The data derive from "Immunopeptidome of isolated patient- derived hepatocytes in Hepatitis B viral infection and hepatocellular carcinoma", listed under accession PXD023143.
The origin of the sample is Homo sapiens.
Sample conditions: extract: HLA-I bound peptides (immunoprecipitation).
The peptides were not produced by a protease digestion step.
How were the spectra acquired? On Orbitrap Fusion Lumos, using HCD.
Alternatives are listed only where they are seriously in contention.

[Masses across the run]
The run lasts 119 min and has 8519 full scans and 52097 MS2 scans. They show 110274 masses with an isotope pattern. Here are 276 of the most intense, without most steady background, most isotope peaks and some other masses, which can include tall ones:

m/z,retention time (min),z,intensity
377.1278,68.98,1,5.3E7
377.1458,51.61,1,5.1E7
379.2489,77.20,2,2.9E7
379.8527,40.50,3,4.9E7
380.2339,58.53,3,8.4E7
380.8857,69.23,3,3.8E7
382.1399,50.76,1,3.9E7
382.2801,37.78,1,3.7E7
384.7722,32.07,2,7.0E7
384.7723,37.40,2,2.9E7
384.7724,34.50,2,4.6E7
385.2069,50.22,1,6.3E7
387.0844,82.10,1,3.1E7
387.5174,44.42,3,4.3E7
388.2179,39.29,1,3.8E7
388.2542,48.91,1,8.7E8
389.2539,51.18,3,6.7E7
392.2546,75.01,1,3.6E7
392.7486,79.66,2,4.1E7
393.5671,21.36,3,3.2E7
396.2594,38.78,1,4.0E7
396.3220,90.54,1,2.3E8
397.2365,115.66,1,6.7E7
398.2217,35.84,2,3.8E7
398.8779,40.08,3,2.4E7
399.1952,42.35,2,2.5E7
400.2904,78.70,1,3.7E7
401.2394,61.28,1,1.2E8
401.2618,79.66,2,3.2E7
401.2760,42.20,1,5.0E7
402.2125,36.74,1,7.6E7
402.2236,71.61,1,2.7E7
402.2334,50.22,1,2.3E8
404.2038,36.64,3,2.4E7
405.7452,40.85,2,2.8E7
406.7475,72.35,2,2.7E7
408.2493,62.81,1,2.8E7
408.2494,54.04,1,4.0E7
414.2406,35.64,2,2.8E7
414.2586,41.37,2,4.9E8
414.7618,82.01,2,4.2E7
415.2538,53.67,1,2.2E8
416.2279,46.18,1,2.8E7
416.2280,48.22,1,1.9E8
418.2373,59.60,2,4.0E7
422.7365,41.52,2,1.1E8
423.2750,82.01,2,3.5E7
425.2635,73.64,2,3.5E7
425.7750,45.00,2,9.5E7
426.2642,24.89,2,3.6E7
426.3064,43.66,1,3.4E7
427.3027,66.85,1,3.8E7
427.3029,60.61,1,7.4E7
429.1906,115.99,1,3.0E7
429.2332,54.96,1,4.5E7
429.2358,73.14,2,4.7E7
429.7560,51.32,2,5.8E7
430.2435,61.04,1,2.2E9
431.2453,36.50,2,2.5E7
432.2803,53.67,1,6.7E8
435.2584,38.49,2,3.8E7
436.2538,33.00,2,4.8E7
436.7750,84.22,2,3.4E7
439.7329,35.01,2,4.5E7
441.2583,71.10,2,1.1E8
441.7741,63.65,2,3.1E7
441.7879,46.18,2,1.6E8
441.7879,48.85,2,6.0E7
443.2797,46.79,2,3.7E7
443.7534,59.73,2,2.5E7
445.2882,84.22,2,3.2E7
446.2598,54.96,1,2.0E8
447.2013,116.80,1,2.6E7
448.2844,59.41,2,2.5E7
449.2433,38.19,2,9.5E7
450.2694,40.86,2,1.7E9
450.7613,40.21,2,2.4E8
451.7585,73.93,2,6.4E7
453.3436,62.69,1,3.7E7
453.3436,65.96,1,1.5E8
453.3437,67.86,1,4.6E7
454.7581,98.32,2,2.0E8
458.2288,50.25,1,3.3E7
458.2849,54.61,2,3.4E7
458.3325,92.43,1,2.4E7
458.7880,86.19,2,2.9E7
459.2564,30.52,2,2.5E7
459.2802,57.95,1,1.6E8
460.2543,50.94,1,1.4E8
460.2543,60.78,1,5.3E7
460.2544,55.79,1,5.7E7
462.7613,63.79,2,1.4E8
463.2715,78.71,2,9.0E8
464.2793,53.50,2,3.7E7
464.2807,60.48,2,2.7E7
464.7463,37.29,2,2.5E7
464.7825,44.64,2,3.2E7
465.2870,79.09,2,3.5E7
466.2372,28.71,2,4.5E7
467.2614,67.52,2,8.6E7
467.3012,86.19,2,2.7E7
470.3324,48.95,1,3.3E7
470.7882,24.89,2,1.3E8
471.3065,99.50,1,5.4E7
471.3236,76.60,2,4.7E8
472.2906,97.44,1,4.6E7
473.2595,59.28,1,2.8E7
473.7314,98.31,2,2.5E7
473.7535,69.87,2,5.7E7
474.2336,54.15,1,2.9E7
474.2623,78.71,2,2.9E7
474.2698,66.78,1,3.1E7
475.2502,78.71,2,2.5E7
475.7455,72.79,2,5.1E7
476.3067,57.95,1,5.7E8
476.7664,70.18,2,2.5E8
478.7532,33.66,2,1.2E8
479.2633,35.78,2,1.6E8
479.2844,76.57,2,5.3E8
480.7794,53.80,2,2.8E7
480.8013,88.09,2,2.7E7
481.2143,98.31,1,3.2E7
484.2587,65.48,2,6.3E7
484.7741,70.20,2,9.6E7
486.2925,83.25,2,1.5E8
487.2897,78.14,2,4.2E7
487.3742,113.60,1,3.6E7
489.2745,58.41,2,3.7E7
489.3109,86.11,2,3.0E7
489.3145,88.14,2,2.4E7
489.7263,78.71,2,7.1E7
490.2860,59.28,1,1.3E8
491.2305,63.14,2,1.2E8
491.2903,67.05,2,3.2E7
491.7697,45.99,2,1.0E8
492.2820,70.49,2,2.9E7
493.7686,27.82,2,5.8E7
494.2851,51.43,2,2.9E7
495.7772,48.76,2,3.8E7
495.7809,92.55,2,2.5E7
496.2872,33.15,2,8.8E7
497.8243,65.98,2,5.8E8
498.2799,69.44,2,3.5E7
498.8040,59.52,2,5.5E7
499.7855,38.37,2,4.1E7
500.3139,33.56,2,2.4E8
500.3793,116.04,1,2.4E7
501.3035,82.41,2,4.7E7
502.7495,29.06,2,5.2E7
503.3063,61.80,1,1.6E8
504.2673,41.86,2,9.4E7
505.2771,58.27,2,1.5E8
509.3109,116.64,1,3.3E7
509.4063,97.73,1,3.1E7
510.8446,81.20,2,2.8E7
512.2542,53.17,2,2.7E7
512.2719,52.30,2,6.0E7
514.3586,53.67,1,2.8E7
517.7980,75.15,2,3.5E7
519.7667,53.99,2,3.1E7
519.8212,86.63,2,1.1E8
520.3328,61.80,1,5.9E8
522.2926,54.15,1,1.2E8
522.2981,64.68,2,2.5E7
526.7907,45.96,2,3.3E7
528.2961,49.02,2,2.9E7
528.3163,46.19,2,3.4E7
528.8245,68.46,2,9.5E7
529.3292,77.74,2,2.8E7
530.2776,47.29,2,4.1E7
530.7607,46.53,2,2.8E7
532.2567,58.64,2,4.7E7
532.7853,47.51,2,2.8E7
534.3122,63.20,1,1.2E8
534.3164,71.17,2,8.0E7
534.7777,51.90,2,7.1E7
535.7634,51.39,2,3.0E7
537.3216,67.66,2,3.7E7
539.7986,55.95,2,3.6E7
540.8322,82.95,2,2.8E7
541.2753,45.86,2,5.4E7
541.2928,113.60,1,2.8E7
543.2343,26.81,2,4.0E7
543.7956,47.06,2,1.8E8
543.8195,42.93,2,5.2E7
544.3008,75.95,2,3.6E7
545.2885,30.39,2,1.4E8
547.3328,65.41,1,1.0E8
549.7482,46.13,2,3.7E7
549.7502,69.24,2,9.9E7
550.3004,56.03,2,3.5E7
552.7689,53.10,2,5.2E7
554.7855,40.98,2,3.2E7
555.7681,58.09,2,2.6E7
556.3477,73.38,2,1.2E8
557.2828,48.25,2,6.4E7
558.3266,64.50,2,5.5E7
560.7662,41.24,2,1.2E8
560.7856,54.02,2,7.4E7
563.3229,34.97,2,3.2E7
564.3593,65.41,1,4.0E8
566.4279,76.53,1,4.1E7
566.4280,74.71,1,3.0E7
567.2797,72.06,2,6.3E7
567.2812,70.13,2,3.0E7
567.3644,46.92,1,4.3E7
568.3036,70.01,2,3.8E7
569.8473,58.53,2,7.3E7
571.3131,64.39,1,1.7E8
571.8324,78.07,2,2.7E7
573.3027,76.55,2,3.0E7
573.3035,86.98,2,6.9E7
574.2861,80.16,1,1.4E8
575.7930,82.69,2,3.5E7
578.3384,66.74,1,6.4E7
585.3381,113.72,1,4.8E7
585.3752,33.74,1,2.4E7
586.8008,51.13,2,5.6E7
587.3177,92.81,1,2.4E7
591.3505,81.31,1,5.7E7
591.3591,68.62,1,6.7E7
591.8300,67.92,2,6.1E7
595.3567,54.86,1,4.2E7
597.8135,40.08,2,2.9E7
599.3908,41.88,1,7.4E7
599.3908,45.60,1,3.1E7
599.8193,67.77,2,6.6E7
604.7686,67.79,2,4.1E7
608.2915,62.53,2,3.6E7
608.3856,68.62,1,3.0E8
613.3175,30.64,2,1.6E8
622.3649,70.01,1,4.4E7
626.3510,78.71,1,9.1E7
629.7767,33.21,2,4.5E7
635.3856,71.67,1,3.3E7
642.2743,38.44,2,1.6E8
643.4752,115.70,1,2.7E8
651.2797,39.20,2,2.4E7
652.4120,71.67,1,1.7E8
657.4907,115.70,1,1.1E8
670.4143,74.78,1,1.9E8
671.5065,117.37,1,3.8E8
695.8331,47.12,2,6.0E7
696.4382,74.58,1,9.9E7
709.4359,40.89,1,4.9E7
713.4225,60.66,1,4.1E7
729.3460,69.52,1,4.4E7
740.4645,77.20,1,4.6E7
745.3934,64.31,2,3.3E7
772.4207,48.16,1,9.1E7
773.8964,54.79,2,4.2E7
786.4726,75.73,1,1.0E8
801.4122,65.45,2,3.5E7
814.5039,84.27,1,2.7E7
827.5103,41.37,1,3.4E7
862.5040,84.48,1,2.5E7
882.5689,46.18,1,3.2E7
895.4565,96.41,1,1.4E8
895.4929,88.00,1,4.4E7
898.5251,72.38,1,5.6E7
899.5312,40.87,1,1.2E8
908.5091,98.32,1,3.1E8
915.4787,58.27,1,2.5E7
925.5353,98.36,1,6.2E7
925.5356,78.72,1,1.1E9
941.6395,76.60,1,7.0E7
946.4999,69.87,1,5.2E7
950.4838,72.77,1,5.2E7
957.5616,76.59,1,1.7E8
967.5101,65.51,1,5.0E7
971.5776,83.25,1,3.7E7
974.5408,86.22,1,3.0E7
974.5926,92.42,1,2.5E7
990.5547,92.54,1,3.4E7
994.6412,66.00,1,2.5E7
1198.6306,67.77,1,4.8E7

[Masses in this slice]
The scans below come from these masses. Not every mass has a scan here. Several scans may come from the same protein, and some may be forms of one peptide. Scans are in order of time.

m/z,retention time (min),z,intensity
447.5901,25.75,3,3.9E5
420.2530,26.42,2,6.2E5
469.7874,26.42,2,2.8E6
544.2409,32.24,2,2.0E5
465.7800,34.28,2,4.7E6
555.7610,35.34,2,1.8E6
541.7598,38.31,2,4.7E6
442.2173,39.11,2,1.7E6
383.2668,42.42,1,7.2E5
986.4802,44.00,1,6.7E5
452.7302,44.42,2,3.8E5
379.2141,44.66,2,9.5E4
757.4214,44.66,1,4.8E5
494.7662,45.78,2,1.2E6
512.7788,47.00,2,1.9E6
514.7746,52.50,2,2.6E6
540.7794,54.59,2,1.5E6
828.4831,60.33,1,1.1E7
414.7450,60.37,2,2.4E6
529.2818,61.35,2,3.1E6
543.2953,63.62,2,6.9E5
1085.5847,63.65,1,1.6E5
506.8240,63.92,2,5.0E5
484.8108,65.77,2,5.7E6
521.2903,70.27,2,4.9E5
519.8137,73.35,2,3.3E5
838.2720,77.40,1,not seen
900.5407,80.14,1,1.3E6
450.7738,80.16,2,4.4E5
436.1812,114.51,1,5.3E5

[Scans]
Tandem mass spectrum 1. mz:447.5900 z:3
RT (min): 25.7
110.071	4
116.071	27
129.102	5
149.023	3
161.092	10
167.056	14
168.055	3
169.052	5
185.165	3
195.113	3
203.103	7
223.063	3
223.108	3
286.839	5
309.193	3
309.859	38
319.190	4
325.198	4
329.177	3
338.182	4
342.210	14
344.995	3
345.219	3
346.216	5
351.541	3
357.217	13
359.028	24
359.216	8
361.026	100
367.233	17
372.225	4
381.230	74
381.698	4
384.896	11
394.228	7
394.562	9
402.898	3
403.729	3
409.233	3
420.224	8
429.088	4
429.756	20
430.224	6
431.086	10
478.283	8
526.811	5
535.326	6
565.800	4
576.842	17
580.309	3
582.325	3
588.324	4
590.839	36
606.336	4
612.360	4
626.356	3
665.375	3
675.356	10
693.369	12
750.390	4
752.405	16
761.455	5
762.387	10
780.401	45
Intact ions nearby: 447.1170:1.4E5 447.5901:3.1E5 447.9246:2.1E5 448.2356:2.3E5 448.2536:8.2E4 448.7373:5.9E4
Proposed peptide: RPRITHPPPQAA
Certainty: 99%
Peak labels:
161.09  y(2)
580.31  y(6)
761.46  b(6)
381.23  b(6)^2+
429.76  b(7)^2+
478.28  b(8)^2+
526.81  b(9)^2+
590.84  b(10)^2+
626.36  b(11)^2+
372.23  b(6)-H2O^2+
582.33  b(10)-NH3^2+
420.22  int. PPPQ
110.07  immonium H

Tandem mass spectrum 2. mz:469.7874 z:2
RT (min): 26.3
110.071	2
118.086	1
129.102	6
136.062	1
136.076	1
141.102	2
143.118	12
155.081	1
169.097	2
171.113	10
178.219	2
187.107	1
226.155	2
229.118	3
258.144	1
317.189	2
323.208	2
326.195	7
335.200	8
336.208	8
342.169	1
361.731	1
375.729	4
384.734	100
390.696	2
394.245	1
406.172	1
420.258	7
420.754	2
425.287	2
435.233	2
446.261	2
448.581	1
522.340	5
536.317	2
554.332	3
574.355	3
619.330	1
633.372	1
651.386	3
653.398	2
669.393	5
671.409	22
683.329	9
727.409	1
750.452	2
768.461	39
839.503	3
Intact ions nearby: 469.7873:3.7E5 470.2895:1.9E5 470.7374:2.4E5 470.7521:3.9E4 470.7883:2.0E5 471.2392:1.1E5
Proposed peptide: VAPPKAKEV
Certainty: 99%
Peak labels:
118.09  y(1)
446.26  y(4)
574.36  y(5)
671.41  y(6)
336.21  y(6)^2+
768.46  y(7)
384.73  y(7)^2+
839.50  y(8)
420.26  y(8)^2+
171.11  b(2)
229.12  y(2)-H2O
653.40  y(6)-H2O
750.45  y(7)-H2O
375.73  y(7)-H2O^2+
143.12  a(2)
141.10  int. AP-CO
169.10  int. AP
226.16  int. PK
258.14  int. KE
323.21  int. PPK
394.25  int. APPK
425.29  int. PKAK
522.34  int. PPKAK
554.33  int. PKAKE
651.39  int. PPKAKE

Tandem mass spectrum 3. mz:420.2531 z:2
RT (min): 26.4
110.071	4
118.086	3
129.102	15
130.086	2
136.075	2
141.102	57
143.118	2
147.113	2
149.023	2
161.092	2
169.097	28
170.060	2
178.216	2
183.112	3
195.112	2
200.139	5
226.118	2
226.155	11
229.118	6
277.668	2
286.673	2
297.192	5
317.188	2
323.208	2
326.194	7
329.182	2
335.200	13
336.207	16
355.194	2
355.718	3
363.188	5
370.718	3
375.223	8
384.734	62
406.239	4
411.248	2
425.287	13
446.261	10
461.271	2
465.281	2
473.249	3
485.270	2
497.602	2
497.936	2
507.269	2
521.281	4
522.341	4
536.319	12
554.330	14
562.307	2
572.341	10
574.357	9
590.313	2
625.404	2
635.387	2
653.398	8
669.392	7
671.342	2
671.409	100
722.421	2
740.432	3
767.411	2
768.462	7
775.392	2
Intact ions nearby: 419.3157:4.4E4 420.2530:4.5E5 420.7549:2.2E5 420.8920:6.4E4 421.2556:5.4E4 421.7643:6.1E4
Against scan 2, this peptide measures about 99.07 Da lighter. The peaks in common include that scan's y(1), y(4), y(5), y(6), y(6)^2+, y(7) and y(7)^2+.
Proposed peptide: APPKAKEV
Certainty: 99%
Peak labels:
118.09  y(1)
375.22  y(3)
446.26  y(4)
574.36  y(5)
671.41  y(6)
336.21  y(6)^2+
768.46  y(7)
384.73  y(7)^2+
169.10  b(2)
465.28  b(5)
297.19  b(6)^2+
722.42  b(7)
229.12  y(2)-H2O
653.40  y(6)-H2O
141.10  a(2)
411.25  precursor-H2O^2+
195.11  int. PP
200.14  int. KA
226.16  int. PK
323.21  int. PPK
329.18  int. AKE
425.29  int. PKAK
522.34  int. PPKAK
554.33  int. PKAKE

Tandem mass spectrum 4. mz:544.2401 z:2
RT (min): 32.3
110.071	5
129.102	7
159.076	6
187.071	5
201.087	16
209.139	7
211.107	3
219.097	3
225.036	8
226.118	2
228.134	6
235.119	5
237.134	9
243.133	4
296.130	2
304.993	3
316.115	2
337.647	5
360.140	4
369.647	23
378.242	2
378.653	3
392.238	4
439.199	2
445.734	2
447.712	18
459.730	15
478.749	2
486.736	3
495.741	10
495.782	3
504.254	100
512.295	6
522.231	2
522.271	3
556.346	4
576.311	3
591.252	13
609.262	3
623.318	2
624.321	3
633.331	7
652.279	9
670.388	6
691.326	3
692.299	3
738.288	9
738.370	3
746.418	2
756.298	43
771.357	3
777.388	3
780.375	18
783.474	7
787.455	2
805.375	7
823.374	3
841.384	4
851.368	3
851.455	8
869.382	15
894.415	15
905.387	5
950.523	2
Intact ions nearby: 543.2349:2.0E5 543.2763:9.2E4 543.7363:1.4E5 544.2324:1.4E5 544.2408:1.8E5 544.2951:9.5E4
Proposed peptide: HPTDASM(ox)IEA
Certainty: 99%
Peak labels:
219.10  y(2)
235.12  b(2)
522.23  b(5)
609.26  b(6)
756.30  b(7)
378.65  b(7)^2+
869.38  b(8)
201.09  y(2)-H2O
591.25  b(6)-H2O
296.13  b(6)-H2O^2+
692.30  b(7)-CH4SO
738.29  b(7)-H2O
369.65  b(7)-H2O^2+
851.37  b(8)-H2O
841.38  a(8)
110.07  immonium H

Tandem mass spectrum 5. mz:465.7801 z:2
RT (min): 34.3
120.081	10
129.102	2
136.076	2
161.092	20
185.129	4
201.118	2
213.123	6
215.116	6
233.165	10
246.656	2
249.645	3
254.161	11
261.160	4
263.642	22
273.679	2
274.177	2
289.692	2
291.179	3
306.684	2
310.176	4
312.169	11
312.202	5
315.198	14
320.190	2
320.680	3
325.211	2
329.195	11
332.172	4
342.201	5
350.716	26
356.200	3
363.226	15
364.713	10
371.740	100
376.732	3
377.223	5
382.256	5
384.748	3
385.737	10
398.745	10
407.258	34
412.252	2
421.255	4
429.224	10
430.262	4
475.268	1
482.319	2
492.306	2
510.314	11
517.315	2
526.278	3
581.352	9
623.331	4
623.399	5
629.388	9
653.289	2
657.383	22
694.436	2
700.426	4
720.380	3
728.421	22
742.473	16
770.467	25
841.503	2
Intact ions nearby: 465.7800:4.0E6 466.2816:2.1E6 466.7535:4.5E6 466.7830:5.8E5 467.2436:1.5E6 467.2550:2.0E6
Proposed peptide: RPKQFIAA
Certainty: 99%
Peak labels:
161.09  y(2)
274.18  y(3)
254.16  b(2)
382.26  b(3)
510.31  b(4)
657.38  b(5)
329.20  b(5)^2+
770.47  b(6)
385.74  b(6)^2+
841.50  b(7)
421.26  b(7)^2+
492.31  b(4)-H2O
246.66  b(4)-H2O^2+
320.19  b(5)-H2O^2+
320.68  b(5)-NH3^2+
376.73  b(6)-H2O^2+
377.22  b(6)-NH3^2+
412.25  b(7)-H2O^2+
482.32  a(4)
629.39  a(5)
742.47  a(6)
517.32  int. KQFI
120.08  immonium F

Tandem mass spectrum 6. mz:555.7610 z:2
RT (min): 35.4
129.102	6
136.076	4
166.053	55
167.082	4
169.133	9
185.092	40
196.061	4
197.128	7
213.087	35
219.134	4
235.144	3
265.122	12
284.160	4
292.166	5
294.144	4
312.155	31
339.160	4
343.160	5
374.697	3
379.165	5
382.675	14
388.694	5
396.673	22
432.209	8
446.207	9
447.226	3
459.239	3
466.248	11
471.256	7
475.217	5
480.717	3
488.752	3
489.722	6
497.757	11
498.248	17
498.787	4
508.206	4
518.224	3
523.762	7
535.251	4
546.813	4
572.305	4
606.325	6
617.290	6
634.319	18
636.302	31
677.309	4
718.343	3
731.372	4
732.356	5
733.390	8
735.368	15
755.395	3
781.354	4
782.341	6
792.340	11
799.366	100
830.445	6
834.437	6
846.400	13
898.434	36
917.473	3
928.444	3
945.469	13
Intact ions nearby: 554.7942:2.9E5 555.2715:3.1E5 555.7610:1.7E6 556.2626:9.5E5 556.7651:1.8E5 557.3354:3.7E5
Proposed peptide: DPVYKENVM(ox)
Certainty: 99%
Peak labels:
166.05  y(1)
265.12  y(2)
379.17  y(3)
508.21  y(4)
636.30  y(5)
799.37  y(6)
898.43  y(7)
498.25  y(8)^2+
213.09  b(2)
312.16  b(3)
475.22  b(4)
732.36  b(6)
846.40  b(7)
945.47  b(8)
572.31  y(5)-CH4SO
735.37  y(6)-CH4SO
781.35  y(6)-H2O
782.34  y(6)-NH3
834.44  y(7)-CH4SO
466.25  y(8)-CH4SO^2+
294.14  b(3)-H2O
928.44  b(8)-NH3
185.09  a(2)
284.16  a(3)
447.23  a(4)
917.47  a(8)
523.76  precursor-CH4SO^2+
169.13  int. PV-CO
197.13  int. PV
292.17  int. YK
343.16  int. ENV
471.26  int. KENV
535.25  int. YKEN
731.37  int. PVYKEN
136.08  immonium Y

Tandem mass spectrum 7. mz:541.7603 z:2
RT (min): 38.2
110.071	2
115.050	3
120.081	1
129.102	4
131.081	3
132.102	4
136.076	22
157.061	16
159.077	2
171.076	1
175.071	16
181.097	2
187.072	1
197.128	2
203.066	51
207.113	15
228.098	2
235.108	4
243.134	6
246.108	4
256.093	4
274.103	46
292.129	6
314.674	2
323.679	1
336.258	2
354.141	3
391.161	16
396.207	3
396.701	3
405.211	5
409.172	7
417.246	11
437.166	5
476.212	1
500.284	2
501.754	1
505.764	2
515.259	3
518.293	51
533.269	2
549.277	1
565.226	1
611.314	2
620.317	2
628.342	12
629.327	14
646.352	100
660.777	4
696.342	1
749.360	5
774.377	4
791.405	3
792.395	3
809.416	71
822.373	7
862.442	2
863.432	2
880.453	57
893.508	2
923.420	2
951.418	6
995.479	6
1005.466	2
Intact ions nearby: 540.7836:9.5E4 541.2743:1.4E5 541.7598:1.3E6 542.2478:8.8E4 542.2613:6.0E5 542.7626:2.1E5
Proposed peptide: SDAYQTREI
Certainty: 99%
Peak labels:
132.10  y(1)
417.25  y(3)
518.29  y(4)
646.35  y(5)
323.68  y(5)^2+
809.42  y(6)
405.21  y(6)^2+
880.45  y(7)
995.48  y(8)
203.07  b(2)
274.10  b(3)
437.17  b(4)
565.23  b(5)
822.37  b(7)
951.42  b(8)
476.21  b(8)^2+
243.13  y(2)-H2O
500.28  y(4)-H2O
628.34  y(5)-H2O
629.33  y(5)-NH3
314.67  y(5)-H2O^2+
791.41  y(6)-H2O
792.40  y(6)-NH3
396.21  y(6)-H2O^2+
396.70  y(6)-NH3^2+
862.44  y(7)-H2O
863.43  y(7)-NH3
256.09  b(3)-H2O
175.07  a(2)
246.11  a(3)
409.17  a(4)
923.42  a(8)
159.08  int. DA-CO
187.07  int. DA
207.11  int. AY-CO
235.11  int. AY
292.13  int. YQ
515.26  int. QTRE
549.28  int. YQTR
136.08  immonium Y

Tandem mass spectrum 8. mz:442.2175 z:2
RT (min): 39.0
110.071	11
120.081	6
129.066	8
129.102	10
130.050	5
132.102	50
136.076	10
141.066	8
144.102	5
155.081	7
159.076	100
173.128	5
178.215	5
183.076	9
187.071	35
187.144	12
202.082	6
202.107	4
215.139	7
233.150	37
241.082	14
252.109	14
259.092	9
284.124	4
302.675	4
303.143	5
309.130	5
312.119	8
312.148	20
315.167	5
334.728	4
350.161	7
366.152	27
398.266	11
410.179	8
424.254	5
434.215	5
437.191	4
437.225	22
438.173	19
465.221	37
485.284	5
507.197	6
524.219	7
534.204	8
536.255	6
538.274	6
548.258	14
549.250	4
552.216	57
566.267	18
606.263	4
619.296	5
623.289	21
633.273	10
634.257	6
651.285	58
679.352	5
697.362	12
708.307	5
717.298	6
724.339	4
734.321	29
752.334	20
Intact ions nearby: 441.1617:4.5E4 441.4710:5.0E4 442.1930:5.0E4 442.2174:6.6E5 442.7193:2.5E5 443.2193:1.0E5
Proposed peptide: DAGGHNVTI
Certainty: 99%
Peak labels:
132.10  y(1)
233.15  y(2)
697.36  y(7)
187.07  b(2)
438.17  b(5)
552.22  b(6)
651.29  b(7)
752.33  b(8)
215.14  y(2)-H2O
679.35  y(7)-H2O
534.20  b(6)-H2O
633.27  b(7)-H2O
634.26  b(7)-NH3
734.32  b(8)-H2O
159.08  a(2)
410.18  a(5)
524.22  a(6)
623.29  a(7)
724.34  a(8)
129.07  int. AG
252.11  int. HN
309.13  int. GHN
315.17  int. NVT
366.15  int. GGHN
110.07  immonium H

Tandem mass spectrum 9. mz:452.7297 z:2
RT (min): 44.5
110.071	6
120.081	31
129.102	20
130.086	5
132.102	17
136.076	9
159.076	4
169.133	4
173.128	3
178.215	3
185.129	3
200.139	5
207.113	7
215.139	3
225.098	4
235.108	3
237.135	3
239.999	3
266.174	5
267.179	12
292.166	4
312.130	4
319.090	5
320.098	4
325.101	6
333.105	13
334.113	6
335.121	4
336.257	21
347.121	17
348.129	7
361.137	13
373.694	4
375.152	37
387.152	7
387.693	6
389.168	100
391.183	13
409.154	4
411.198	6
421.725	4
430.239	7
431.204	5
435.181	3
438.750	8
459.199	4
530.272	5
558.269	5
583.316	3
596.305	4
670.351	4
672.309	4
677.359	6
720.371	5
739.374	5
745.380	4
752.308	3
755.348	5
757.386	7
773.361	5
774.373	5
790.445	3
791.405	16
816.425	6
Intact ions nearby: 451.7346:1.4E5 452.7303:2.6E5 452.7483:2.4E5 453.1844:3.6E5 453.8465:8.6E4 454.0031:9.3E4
Proposed peptide: FSSHVGGTL
Certainty: 99%
Peak labels:
132.10  y(1)
583.32  y(6)
292.17  y(6)^2+
670.35  y(7)
757.39  y(8)
235.11  b(2)
459.20  b(4)
558.27  b(5)
672.31  b(7)
773.36  b(8)
215.14  y(2)-H2O
739.37  y(8)-H2O
755.35  b(8)-H2O
207.11  a(2)
431.20  a(4)
530.27  a(5)
312.13  int. SSH
411.20  int. SSHV
110.07  immonium H
120.08  immonium F

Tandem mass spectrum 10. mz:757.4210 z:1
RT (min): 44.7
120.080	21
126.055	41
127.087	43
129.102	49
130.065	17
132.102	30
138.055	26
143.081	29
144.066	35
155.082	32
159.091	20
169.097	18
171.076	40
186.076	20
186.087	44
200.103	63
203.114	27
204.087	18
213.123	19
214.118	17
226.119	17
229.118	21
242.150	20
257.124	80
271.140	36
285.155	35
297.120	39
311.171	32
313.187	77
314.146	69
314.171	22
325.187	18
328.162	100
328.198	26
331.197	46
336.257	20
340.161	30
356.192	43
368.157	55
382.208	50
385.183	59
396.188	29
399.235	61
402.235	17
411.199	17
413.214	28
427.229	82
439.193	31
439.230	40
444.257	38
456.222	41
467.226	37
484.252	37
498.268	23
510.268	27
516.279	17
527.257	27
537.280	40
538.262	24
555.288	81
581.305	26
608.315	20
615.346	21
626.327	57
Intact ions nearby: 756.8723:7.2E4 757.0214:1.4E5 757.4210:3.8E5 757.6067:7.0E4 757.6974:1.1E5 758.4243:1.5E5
Proposed peptide: AAVGGAQAL
Certainty: 99%
Peak labels:
132.10  y(1)
331.20  y(3)
402.24  y(4)
516.28  y(6)
615.35  y(7)
143.08  b(2)
242.15  b(3)
356.19  b(5)
427.23  b(6)
555.29  b(7)
626.33  b(8)
313.19  y(3)-H2O
537.28  b(7)-H2O
538.26  b(7)-NH3
608.32  b(8)-H2O
328.20  a(5)
399.24  a(6)
186.09  int. GGA
214.12  int. VGG
257.12  int. GAQ
271.14  int. AQA
285.16  int. AVGG
314.15  int. GGAQ
328.16  int. GAQA

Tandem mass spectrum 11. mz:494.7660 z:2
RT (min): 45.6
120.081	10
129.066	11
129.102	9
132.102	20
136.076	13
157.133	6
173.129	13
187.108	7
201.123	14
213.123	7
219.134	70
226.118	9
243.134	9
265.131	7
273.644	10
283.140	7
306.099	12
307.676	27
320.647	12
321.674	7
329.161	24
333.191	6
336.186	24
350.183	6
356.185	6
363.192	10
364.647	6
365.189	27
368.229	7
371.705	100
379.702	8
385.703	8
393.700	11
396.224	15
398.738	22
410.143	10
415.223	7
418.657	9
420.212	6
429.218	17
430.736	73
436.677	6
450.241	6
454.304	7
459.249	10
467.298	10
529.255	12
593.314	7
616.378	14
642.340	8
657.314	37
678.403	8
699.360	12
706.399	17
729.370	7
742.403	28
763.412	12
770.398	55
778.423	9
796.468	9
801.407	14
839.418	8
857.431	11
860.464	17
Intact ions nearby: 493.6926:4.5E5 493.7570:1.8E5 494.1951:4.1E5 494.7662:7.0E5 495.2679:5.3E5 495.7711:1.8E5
Proposed peptide: AGPM(ox)RQISL
Certainty: 99%
Peak labels:
132.10  y(1)
219.13  y(2)
616.38  y(5)
763.41  y(6)
860.46  y(7)
430.74  y(7)^2+
459.25  y(8)^2+
129.07  b(2)
226.12  b(3)
529.26  b(5)
265.13  b(5)^2+
657.31  b(6)
329.16  b(6)^2+
770.40  b(7)
385.70  b(7)^2+
857.43  b(8)
429.22  b(8)^2+
201.12  y(2)-H2O
796.47  y(7)-CH4SO
398.74  y(7)-CH4SO^2+
450.24  y(8)-H2O^2+
593.31  b(6)-CH4SO
320.65  b(6)-NH3^2+
706.40  b(7)-CH4SO
839.42  b(8)-H2O
420.21  b(8)-H2O^2+
742.40  a(7)
642.34  int. PM(ox)RQI
729.37  int. PM(ox)RQIS

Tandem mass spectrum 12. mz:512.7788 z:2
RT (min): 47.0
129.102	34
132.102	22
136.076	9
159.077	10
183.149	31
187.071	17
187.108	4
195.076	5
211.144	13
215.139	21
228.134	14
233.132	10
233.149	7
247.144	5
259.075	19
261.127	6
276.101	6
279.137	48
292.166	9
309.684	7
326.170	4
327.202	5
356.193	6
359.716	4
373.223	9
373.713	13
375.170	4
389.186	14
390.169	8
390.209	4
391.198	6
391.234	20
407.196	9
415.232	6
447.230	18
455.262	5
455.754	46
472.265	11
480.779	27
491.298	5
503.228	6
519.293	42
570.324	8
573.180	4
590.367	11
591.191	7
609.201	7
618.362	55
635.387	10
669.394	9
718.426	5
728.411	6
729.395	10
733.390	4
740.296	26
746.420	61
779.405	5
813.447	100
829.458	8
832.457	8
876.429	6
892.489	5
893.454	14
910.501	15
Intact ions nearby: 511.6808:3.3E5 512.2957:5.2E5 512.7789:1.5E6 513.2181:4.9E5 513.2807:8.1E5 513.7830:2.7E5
Proposed peptide: KYVGAVQM(ox)L
Certainty: 99%
Peak labels:
132.10  y(1)
279.14  y(2)
407.20  y(3)
733.39  y(7)
292.17  b(2)
391.23  b(3)
519.29  b(5)
618.36  b(6)
309.68  b(6)^2+
746.42  b(7)
373.71  b(7)^2+
893.45  b(8)
447.23  b(8)^2+
215.14  y(2)-CH4SO
261.13  y(2)-H2O
389.19  y(3)-H2O
390.17  y(3)-NH3
570.32  y(6)-CH4SO
669.39  y(7)-CH4SO
832.46  y(8)-CH4SO
373.22  b(3)-H2O
728.41  b(7)-H2O
729.40  b(7)-NH3
829.46  b(8)-CH4SO
876.43  b(8)-NH3
491.30  a(5)
590.37  a(6)
718.43  a(7)
480.78  precursor-CH4SO^2+
228.13  int. VGA
327.20  int. VGAV
356.19  int. GAVQ
375.17  int. VQM(ox)
391.20  int. YVGA
136.08  immonium Y

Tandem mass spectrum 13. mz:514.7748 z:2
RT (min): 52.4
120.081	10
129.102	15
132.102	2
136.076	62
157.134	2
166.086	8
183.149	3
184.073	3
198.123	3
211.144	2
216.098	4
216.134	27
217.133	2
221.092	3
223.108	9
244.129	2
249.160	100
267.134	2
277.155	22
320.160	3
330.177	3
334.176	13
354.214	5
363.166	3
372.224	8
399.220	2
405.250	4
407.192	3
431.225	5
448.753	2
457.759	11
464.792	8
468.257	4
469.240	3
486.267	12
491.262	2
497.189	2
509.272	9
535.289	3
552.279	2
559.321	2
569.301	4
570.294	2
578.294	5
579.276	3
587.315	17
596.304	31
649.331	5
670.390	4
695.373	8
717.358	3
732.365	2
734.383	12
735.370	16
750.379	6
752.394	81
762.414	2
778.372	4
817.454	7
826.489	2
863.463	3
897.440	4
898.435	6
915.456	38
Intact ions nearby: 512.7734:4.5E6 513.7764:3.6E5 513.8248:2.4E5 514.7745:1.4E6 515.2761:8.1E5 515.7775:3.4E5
Proposed peptide: IYGVSKNTF
Certainty: 99%
Peak labels:
166.09  y(1)
267.13  y(2)
509.27  y(4)
596.30  y(5)
695.37  y(6)
752.39  y(7)
915.46  y(8)
277.16  b(2)
334.18  b(3)
762.41  b(7)
863.46  b(8)
363.17  y(3)-H2O
491.26  y(4)-H2O
578.29  y(5)-H2O
579.28  y(5)-NH3
734.38  y(7)-H2O
735.37  y(7)-NH3
897.44  y(8)-H2O
898.44  y(8)-NH3
249.16  a(2)
198.12  int. SK-H2O
216.10  int. NT
216.13  int. SK
221.09  int. YG
244.13  int. GVS
320.16  int. YGV
330.18  int. SKN
372.22  int. GVSK
407.19  int. YGVS
431.23  int. SKNT
120.08  immonium F
136.08  immonium Y

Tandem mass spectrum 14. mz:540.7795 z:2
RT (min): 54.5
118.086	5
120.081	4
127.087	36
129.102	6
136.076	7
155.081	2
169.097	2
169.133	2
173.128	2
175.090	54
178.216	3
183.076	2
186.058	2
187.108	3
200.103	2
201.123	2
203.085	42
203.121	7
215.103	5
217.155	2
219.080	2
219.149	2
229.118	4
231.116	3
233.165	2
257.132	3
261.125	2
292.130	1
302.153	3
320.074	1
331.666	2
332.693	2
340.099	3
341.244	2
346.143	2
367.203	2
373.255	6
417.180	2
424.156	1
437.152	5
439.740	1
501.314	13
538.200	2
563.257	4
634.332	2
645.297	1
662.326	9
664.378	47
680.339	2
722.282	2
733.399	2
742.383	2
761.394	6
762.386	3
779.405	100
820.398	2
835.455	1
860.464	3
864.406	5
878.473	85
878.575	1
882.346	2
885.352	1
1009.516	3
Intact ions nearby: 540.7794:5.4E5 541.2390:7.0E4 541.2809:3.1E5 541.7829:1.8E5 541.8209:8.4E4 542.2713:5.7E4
Proposed peptide: AMVDYQRVV
Certainty: 99%
Peak labels:
118.09  y(1)
217.16  y(2)
373.26  y(3)
501.31  y(4)
664.38  y(5)
332.69  y(5)^2+
779.41  y(6)
878.47  y(7)
439.74  y(7)^2+
1009.52  y(8)
203.09  b(2)
302.15  b(3)
417.18  b(4)
864.41  b(7)
761.39  y(6)-H2O
762.39  y(6)-NH3
860.46  y(7)-H2O
175.09  a(2)
187.11  int. VD-CO
203.12  int. MV-CO
215.10  int. VD
231.12  int. MV
292.13  int. YQ
346.14  int. MVD
563.26  int. DYQR
136.08  immonium Y

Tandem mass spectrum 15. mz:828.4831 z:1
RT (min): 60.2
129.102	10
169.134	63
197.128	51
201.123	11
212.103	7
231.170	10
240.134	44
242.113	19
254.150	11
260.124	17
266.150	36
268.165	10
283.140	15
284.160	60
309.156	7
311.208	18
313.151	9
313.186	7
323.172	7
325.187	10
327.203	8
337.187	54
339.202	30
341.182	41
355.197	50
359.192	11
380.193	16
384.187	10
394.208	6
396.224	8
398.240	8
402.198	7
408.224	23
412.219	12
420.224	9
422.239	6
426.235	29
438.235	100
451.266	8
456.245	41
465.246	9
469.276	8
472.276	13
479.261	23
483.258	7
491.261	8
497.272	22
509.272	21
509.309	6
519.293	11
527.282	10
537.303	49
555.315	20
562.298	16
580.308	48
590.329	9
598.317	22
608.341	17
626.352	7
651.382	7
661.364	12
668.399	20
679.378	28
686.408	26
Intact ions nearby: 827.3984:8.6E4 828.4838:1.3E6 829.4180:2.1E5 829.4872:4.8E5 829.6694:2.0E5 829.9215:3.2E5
Proposed peptide: AAPVSATVL
Certainty: 99%
Peak labels:
231.17  y(2)
686.41  y(7)
240.13  b(3)
339.20  b(4)
426.24  b(5)
497.27  b(6)
598.32  b(7)
472.28  y(5)-H2O
668.40  y(7)-H2O
408.22  b(5)-H2O
479.26  b(6)-H2O
580.31  b(7)-H2O
679.38  b(8)-H2O
311.21  a(4)
398.24  a(5)
469.28  a(6)
242.11  int. SAT-H2O
260.12  int. SAT
266.15  int. PVS-H2O
268.17  int. APV
284.16  int. PVS
355.20  int. APVS
359.19  int. VSAT
456.25  int. PVSAT
555.32  int. PVSATV

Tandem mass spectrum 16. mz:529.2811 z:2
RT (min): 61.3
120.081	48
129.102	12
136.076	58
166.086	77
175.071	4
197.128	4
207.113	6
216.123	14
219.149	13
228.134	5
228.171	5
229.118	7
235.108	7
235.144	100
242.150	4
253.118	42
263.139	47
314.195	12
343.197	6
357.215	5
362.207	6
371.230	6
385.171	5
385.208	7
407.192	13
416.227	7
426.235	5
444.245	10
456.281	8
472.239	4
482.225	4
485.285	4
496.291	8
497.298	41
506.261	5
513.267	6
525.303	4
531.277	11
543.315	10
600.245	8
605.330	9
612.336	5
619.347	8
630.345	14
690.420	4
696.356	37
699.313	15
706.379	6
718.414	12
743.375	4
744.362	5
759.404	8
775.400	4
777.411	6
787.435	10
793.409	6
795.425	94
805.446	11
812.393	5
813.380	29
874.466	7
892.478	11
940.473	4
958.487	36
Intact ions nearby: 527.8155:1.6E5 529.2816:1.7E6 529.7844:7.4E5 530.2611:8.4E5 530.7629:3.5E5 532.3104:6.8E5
Proposed peptide: VYVKDLSSF
Certainty: 99%
Peak labels:
166.09  y(1)
253.12  y(2)
696.36  y(6)
795.43  y(7)
958.49  y(8)
263.14  b(2)
362.21  b(3)
605.33  b(5)
718.41  b(6)
805.45  b(7)
892.48  b(8)
235.11  y(2)-H2O
777.41  y(7)-H2O
940.47  y(8)-H2O
787.44  b(7)-H2O
874.47  b(8)-H2O
235.14  a(2)
690.42  a(6)
175.07  int. SS
228.17  int. VK
229.12  int. DL
343.20  int. VKD
357.22  int. KDL
444.25  int. KDLS
456.28  int. VKDL
506.26  int. YVKD
120.08  immonium F
136.08  immonium Y

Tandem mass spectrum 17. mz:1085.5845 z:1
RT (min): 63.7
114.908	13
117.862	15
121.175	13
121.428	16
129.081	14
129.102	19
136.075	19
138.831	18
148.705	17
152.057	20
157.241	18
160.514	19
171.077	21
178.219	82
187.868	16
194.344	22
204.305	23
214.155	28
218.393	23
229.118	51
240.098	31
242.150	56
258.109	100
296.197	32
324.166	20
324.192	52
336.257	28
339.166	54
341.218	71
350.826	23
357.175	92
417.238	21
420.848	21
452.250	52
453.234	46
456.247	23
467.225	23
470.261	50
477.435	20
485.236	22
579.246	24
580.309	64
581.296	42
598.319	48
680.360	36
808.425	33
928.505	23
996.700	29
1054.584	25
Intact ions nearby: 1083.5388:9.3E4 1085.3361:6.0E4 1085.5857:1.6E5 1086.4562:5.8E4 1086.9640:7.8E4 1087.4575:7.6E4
Proposed peptide: DLQLQAAVEV
Certainty: 95%
Peak labels:
417.24  y(4)
229.12  b(2)
357.18  b(3)
470.26  b(4)
598.32  b(5)
580.31  b(5)-H2O
581.30  b(5)-NH3
242.15  int. AAV

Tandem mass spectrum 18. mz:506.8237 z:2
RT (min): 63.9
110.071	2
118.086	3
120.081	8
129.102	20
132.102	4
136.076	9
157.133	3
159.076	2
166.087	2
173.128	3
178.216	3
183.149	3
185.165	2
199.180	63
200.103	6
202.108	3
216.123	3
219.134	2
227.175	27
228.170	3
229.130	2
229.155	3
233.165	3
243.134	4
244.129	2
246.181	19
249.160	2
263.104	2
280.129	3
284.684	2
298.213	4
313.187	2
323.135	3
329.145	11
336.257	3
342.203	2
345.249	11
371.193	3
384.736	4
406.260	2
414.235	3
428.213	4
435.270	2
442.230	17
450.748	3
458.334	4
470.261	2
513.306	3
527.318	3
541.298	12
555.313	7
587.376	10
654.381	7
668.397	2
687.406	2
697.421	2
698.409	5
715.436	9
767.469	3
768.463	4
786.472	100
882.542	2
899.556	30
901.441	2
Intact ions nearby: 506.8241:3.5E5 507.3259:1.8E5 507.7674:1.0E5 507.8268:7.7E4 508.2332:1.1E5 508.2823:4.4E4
Proposed peptide: ILDQKVALL
Certainty: 90%
Also possible: LIASALSKPL - 5%
More than one sequence is compatible with the scan.
Peak labels for the first candidate:
132.10  y(1)
786.47  y(7)
899.56  y(8)
227.18  b(2)
342.20  b(3)
470.26  b(4)
697.42  b(6)
768.46  b(7)
384.74  b(7)^2+
298.21  y(3)-H2O
199.18  a(2)
228.17  int. KV

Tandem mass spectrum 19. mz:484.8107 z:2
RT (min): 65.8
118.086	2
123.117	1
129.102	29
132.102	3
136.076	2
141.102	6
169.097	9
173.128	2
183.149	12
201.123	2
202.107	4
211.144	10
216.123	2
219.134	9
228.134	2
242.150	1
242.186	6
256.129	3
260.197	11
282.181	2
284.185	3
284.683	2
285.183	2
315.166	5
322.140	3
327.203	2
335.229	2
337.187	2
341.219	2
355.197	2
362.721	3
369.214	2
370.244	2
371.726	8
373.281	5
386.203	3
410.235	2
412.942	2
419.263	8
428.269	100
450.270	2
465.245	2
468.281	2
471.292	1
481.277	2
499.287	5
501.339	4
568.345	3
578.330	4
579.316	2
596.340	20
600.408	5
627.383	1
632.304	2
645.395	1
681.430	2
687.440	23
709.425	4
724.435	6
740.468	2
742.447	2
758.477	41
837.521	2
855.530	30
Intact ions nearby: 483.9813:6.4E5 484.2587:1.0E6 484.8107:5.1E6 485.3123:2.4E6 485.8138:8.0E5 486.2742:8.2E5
Proposed peptide: LPASVQLKI
Certainty: 99%
Peak labels:
132.10  y(1)
260.20  y(2)
373.28  y(3)
501.34  y(4)
600.41  y(5)
687.44  y(6)
758.48  y(7)
855.53  y(8)
428.27  y(8)^2+
211.14  b(2)
282.18  b(3)
369.21  b(4)
468.28  b(5)
596.34  b(6)
709.43  b(7)
837.52  b(8)
419.26  b(8)^2+
242.19  y(2)-H2O
740.47  y(7)-H2O
450.27  b(5)-H2O
578.33  b(6)-H2O
579.32  b(6)-NH3
183.15  a(2)
341.22  a(4)
568.35  a(6)
681.43  a(7)
141.10  int. PA-CO
169.10  int. PA
228.13  int. VQ
242.15  int. QL
256.13  int. PAS
315.17  int. SVQ
355.20  int. PASV
370.24  int. QLK
386.20  int. ASVQ

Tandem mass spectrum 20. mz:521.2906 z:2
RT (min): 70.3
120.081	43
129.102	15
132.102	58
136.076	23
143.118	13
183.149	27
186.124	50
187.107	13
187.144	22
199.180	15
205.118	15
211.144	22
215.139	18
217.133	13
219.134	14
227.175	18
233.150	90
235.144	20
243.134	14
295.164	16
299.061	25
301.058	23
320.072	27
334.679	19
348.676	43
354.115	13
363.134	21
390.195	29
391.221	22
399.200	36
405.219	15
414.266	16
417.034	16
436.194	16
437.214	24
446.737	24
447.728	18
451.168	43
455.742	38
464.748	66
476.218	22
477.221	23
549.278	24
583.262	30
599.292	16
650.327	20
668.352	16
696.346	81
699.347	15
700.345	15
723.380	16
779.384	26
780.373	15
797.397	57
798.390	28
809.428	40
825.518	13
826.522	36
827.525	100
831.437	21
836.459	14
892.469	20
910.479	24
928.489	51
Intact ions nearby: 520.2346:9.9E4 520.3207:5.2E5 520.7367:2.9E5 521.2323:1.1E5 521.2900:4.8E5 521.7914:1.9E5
Proposed peptide: LPSNHFLTI
Certainty: 99%
Peak labels:
132.10  y(1)
233.15  y(2)
831.44  y(7)
928.49  y(8)
464.75  y(8)^2+
211.14  b(2)
549.28  b(5)
696.35  b(6)
348.68  b(6)^2+
809.43  b(7)
405.22  b(7)^2+
910.48  b(8)
455.74  b(8)^2+
215.14  y(2)-H2O
892.47  b(8)-H2O
446.74  b(8)-H2O^2+
183.15  a(2)
668.35  a(6)
436.19  int. PSNH
583.26  int. PSNHF
120.08  immonium F

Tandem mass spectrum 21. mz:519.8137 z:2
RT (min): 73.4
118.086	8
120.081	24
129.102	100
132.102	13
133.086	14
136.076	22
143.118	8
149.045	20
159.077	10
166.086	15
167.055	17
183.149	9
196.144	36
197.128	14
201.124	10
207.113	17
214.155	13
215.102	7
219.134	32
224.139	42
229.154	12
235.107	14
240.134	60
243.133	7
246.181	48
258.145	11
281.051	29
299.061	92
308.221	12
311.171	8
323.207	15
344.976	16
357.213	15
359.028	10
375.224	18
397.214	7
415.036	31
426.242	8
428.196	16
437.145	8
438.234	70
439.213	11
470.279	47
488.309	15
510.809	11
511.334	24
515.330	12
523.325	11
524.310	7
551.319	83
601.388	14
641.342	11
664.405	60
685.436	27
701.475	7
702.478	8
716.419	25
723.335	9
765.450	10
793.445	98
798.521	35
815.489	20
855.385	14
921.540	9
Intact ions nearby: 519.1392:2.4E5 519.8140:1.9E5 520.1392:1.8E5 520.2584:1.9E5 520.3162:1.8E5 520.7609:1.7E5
Proposed peptide: PDPKLLEKV
Certainty: 99%
Peak labels:
118.09  y(1)
246.18  y(2)
375.22  y(3)
488.31  y(4)
601.39  y(5)
438.23  b(4)
551.32  b(5)
664.41  b(6)
793.45  b(7)
921.54  b(8)
229.15  y(2)-NH3
357.21  y(3)-H2O
523.33  a(5)
765.45  a(7)
510.81  precursor-H2O^2+

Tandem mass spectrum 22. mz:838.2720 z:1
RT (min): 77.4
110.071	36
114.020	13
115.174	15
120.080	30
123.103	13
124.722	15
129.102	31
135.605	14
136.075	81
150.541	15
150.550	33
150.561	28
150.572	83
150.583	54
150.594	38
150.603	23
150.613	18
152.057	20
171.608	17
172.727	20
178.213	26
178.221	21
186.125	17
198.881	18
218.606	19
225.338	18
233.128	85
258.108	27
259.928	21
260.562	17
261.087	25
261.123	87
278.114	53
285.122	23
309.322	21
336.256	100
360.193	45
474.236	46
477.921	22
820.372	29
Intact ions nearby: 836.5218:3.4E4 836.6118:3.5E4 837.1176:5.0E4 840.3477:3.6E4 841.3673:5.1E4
Proposed peptide: CPCPGCGMA
Certainty: 50%
Also possible: other - 50%
Peak labels:
278.11  y(3)

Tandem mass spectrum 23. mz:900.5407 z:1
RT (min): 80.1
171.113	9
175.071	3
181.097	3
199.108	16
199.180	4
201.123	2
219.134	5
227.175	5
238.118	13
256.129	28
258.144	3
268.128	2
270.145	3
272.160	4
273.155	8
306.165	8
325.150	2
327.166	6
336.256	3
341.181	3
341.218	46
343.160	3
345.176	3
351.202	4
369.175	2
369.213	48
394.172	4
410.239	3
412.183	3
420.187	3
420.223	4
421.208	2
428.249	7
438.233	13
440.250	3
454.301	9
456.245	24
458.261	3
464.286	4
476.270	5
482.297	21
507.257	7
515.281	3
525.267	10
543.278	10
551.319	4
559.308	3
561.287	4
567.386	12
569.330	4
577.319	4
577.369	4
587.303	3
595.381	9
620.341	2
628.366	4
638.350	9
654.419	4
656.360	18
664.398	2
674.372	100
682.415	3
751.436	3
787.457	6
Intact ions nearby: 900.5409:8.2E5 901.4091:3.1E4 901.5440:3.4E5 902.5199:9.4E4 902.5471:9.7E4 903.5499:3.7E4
Proposed peptide: LLPTGLSSL
Certainty: 99%
Peak labels:
219.13  y(2)
306.17  y(3)
476.27  y(5)
577.32  y(6)
674.37  y(7)
787.46  y(8)
227.18  b(2)
482.30  b(5)
595.38  b(6)
682.42  b(7)
201.12  y(2)-H2O
458.26  y(5)-H2O
559.31  y(6)-H2O
656.36  y(7)-H2O
464.29  b(5)-H2O
577.37  b(6)-H2O
664.40  b(7)-H2O
751.44  b(8)-H2O
199.18  a(2)
454.30  a(5)
567.39  a(6)
654.42  a(7)
238.12  int. PTG-H2O
256.13  int. PTG
258.14  int. GLS
272.16  int. TGL
345.18  int. GLSS
369.21  int. LPTG
456.25  int. PTGLS
543.28  int. PTGLSS

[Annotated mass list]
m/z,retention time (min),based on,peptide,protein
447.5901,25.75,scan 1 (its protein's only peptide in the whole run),RPRITHPPPQAA,INHBE (rests on one peptide)
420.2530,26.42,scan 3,APPKAKEV,ADH6
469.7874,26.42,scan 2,VAPPKAKEV,ADH6
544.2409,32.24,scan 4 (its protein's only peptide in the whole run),HPTDASM(ox)IEA,MBNL3 (rests on one peptide)
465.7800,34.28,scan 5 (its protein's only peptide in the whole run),RPKQFIAA,PALLD (rests on one peptide)
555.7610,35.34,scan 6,DPVYKENVM(ox),UGT2B15
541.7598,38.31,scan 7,SDAYQTREI,AKAP9
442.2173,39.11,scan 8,DAGGHNVTI,PSMD1
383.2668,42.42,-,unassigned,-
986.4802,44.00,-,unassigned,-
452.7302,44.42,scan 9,FSSHVGGTL,ITIH4
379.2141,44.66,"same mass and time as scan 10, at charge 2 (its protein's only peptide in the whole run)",AAVGGAQAL,XYLB (rests on one peptide)
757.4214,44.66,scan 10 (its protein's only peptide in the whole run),AAVGGAQAL,XYLB (rests on one peptide)
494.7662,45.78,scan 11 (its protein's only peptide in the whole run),AGPM(ox)RQISL,RSBN1 (or a close relative) (rests on one peptide)
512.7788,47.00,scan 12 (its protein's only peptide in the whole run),KYVGAVQM(ox)L,SNX29 (rests on one peptide)
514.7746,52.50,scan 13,IYGVSKNTF,UGT2B15
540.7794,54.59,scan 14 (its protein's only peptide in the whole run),AMVDYQRVV,MAT1A (rests on one peptide)
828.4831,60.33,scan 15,AAPVSATVL,ACSL1
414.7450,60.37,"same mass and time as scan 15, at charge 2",AAPVSATVL,ACSL1
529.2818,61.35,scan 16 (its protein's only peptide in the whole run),VYVKDLSSF,KIF3B (rests on one peptide)
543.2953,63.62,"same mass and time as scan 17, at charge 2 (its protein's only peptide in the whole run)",DLQLQAAVEV,TRAF1 (rests on one peptide)
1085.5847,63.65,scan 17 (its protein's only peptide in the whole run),DLQLQAAVEV,TRAF1 (rests on one peptide)
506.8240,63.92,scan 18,ILDQKVALL,-
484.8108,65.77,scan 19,LPASVQLKI,ADH6
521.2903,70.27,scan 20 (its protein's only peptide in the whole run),LPSNHFLTI,BRINP1 (rests on one peptide)
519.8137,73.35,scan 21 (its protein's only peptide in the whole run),PDPKLLEKV,ATP10A (rests on one peptide)
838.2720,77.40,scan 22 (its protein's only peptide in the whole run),CPCPGCGMA (uncertain),"SLC39A13, if the peptide is right (rests on one peptide)"
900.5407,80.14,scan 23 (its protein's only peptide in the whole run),LLPTGLSSL,MIF4GD (rests on one peptide)
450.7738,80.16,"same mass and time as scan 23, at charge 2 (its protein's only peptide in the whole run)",LLPTGLSSL,MIF4GD (rests on one peptide)
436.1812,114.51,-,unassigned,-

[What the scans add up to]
- Scans 2, 3 and 19: 3 peptides of Alcohol dehydrogenase 6 (ADH6, P28332). These scans cover residues 29-37 and 296-304 of its 368 residues.
- Scans 6 and 13: 2 peptides of UDP-glucuronosyltransferase 2B15 (UGT2B15, P54855). These scans cover residues 98-106 and 436-444 of its 530 residues.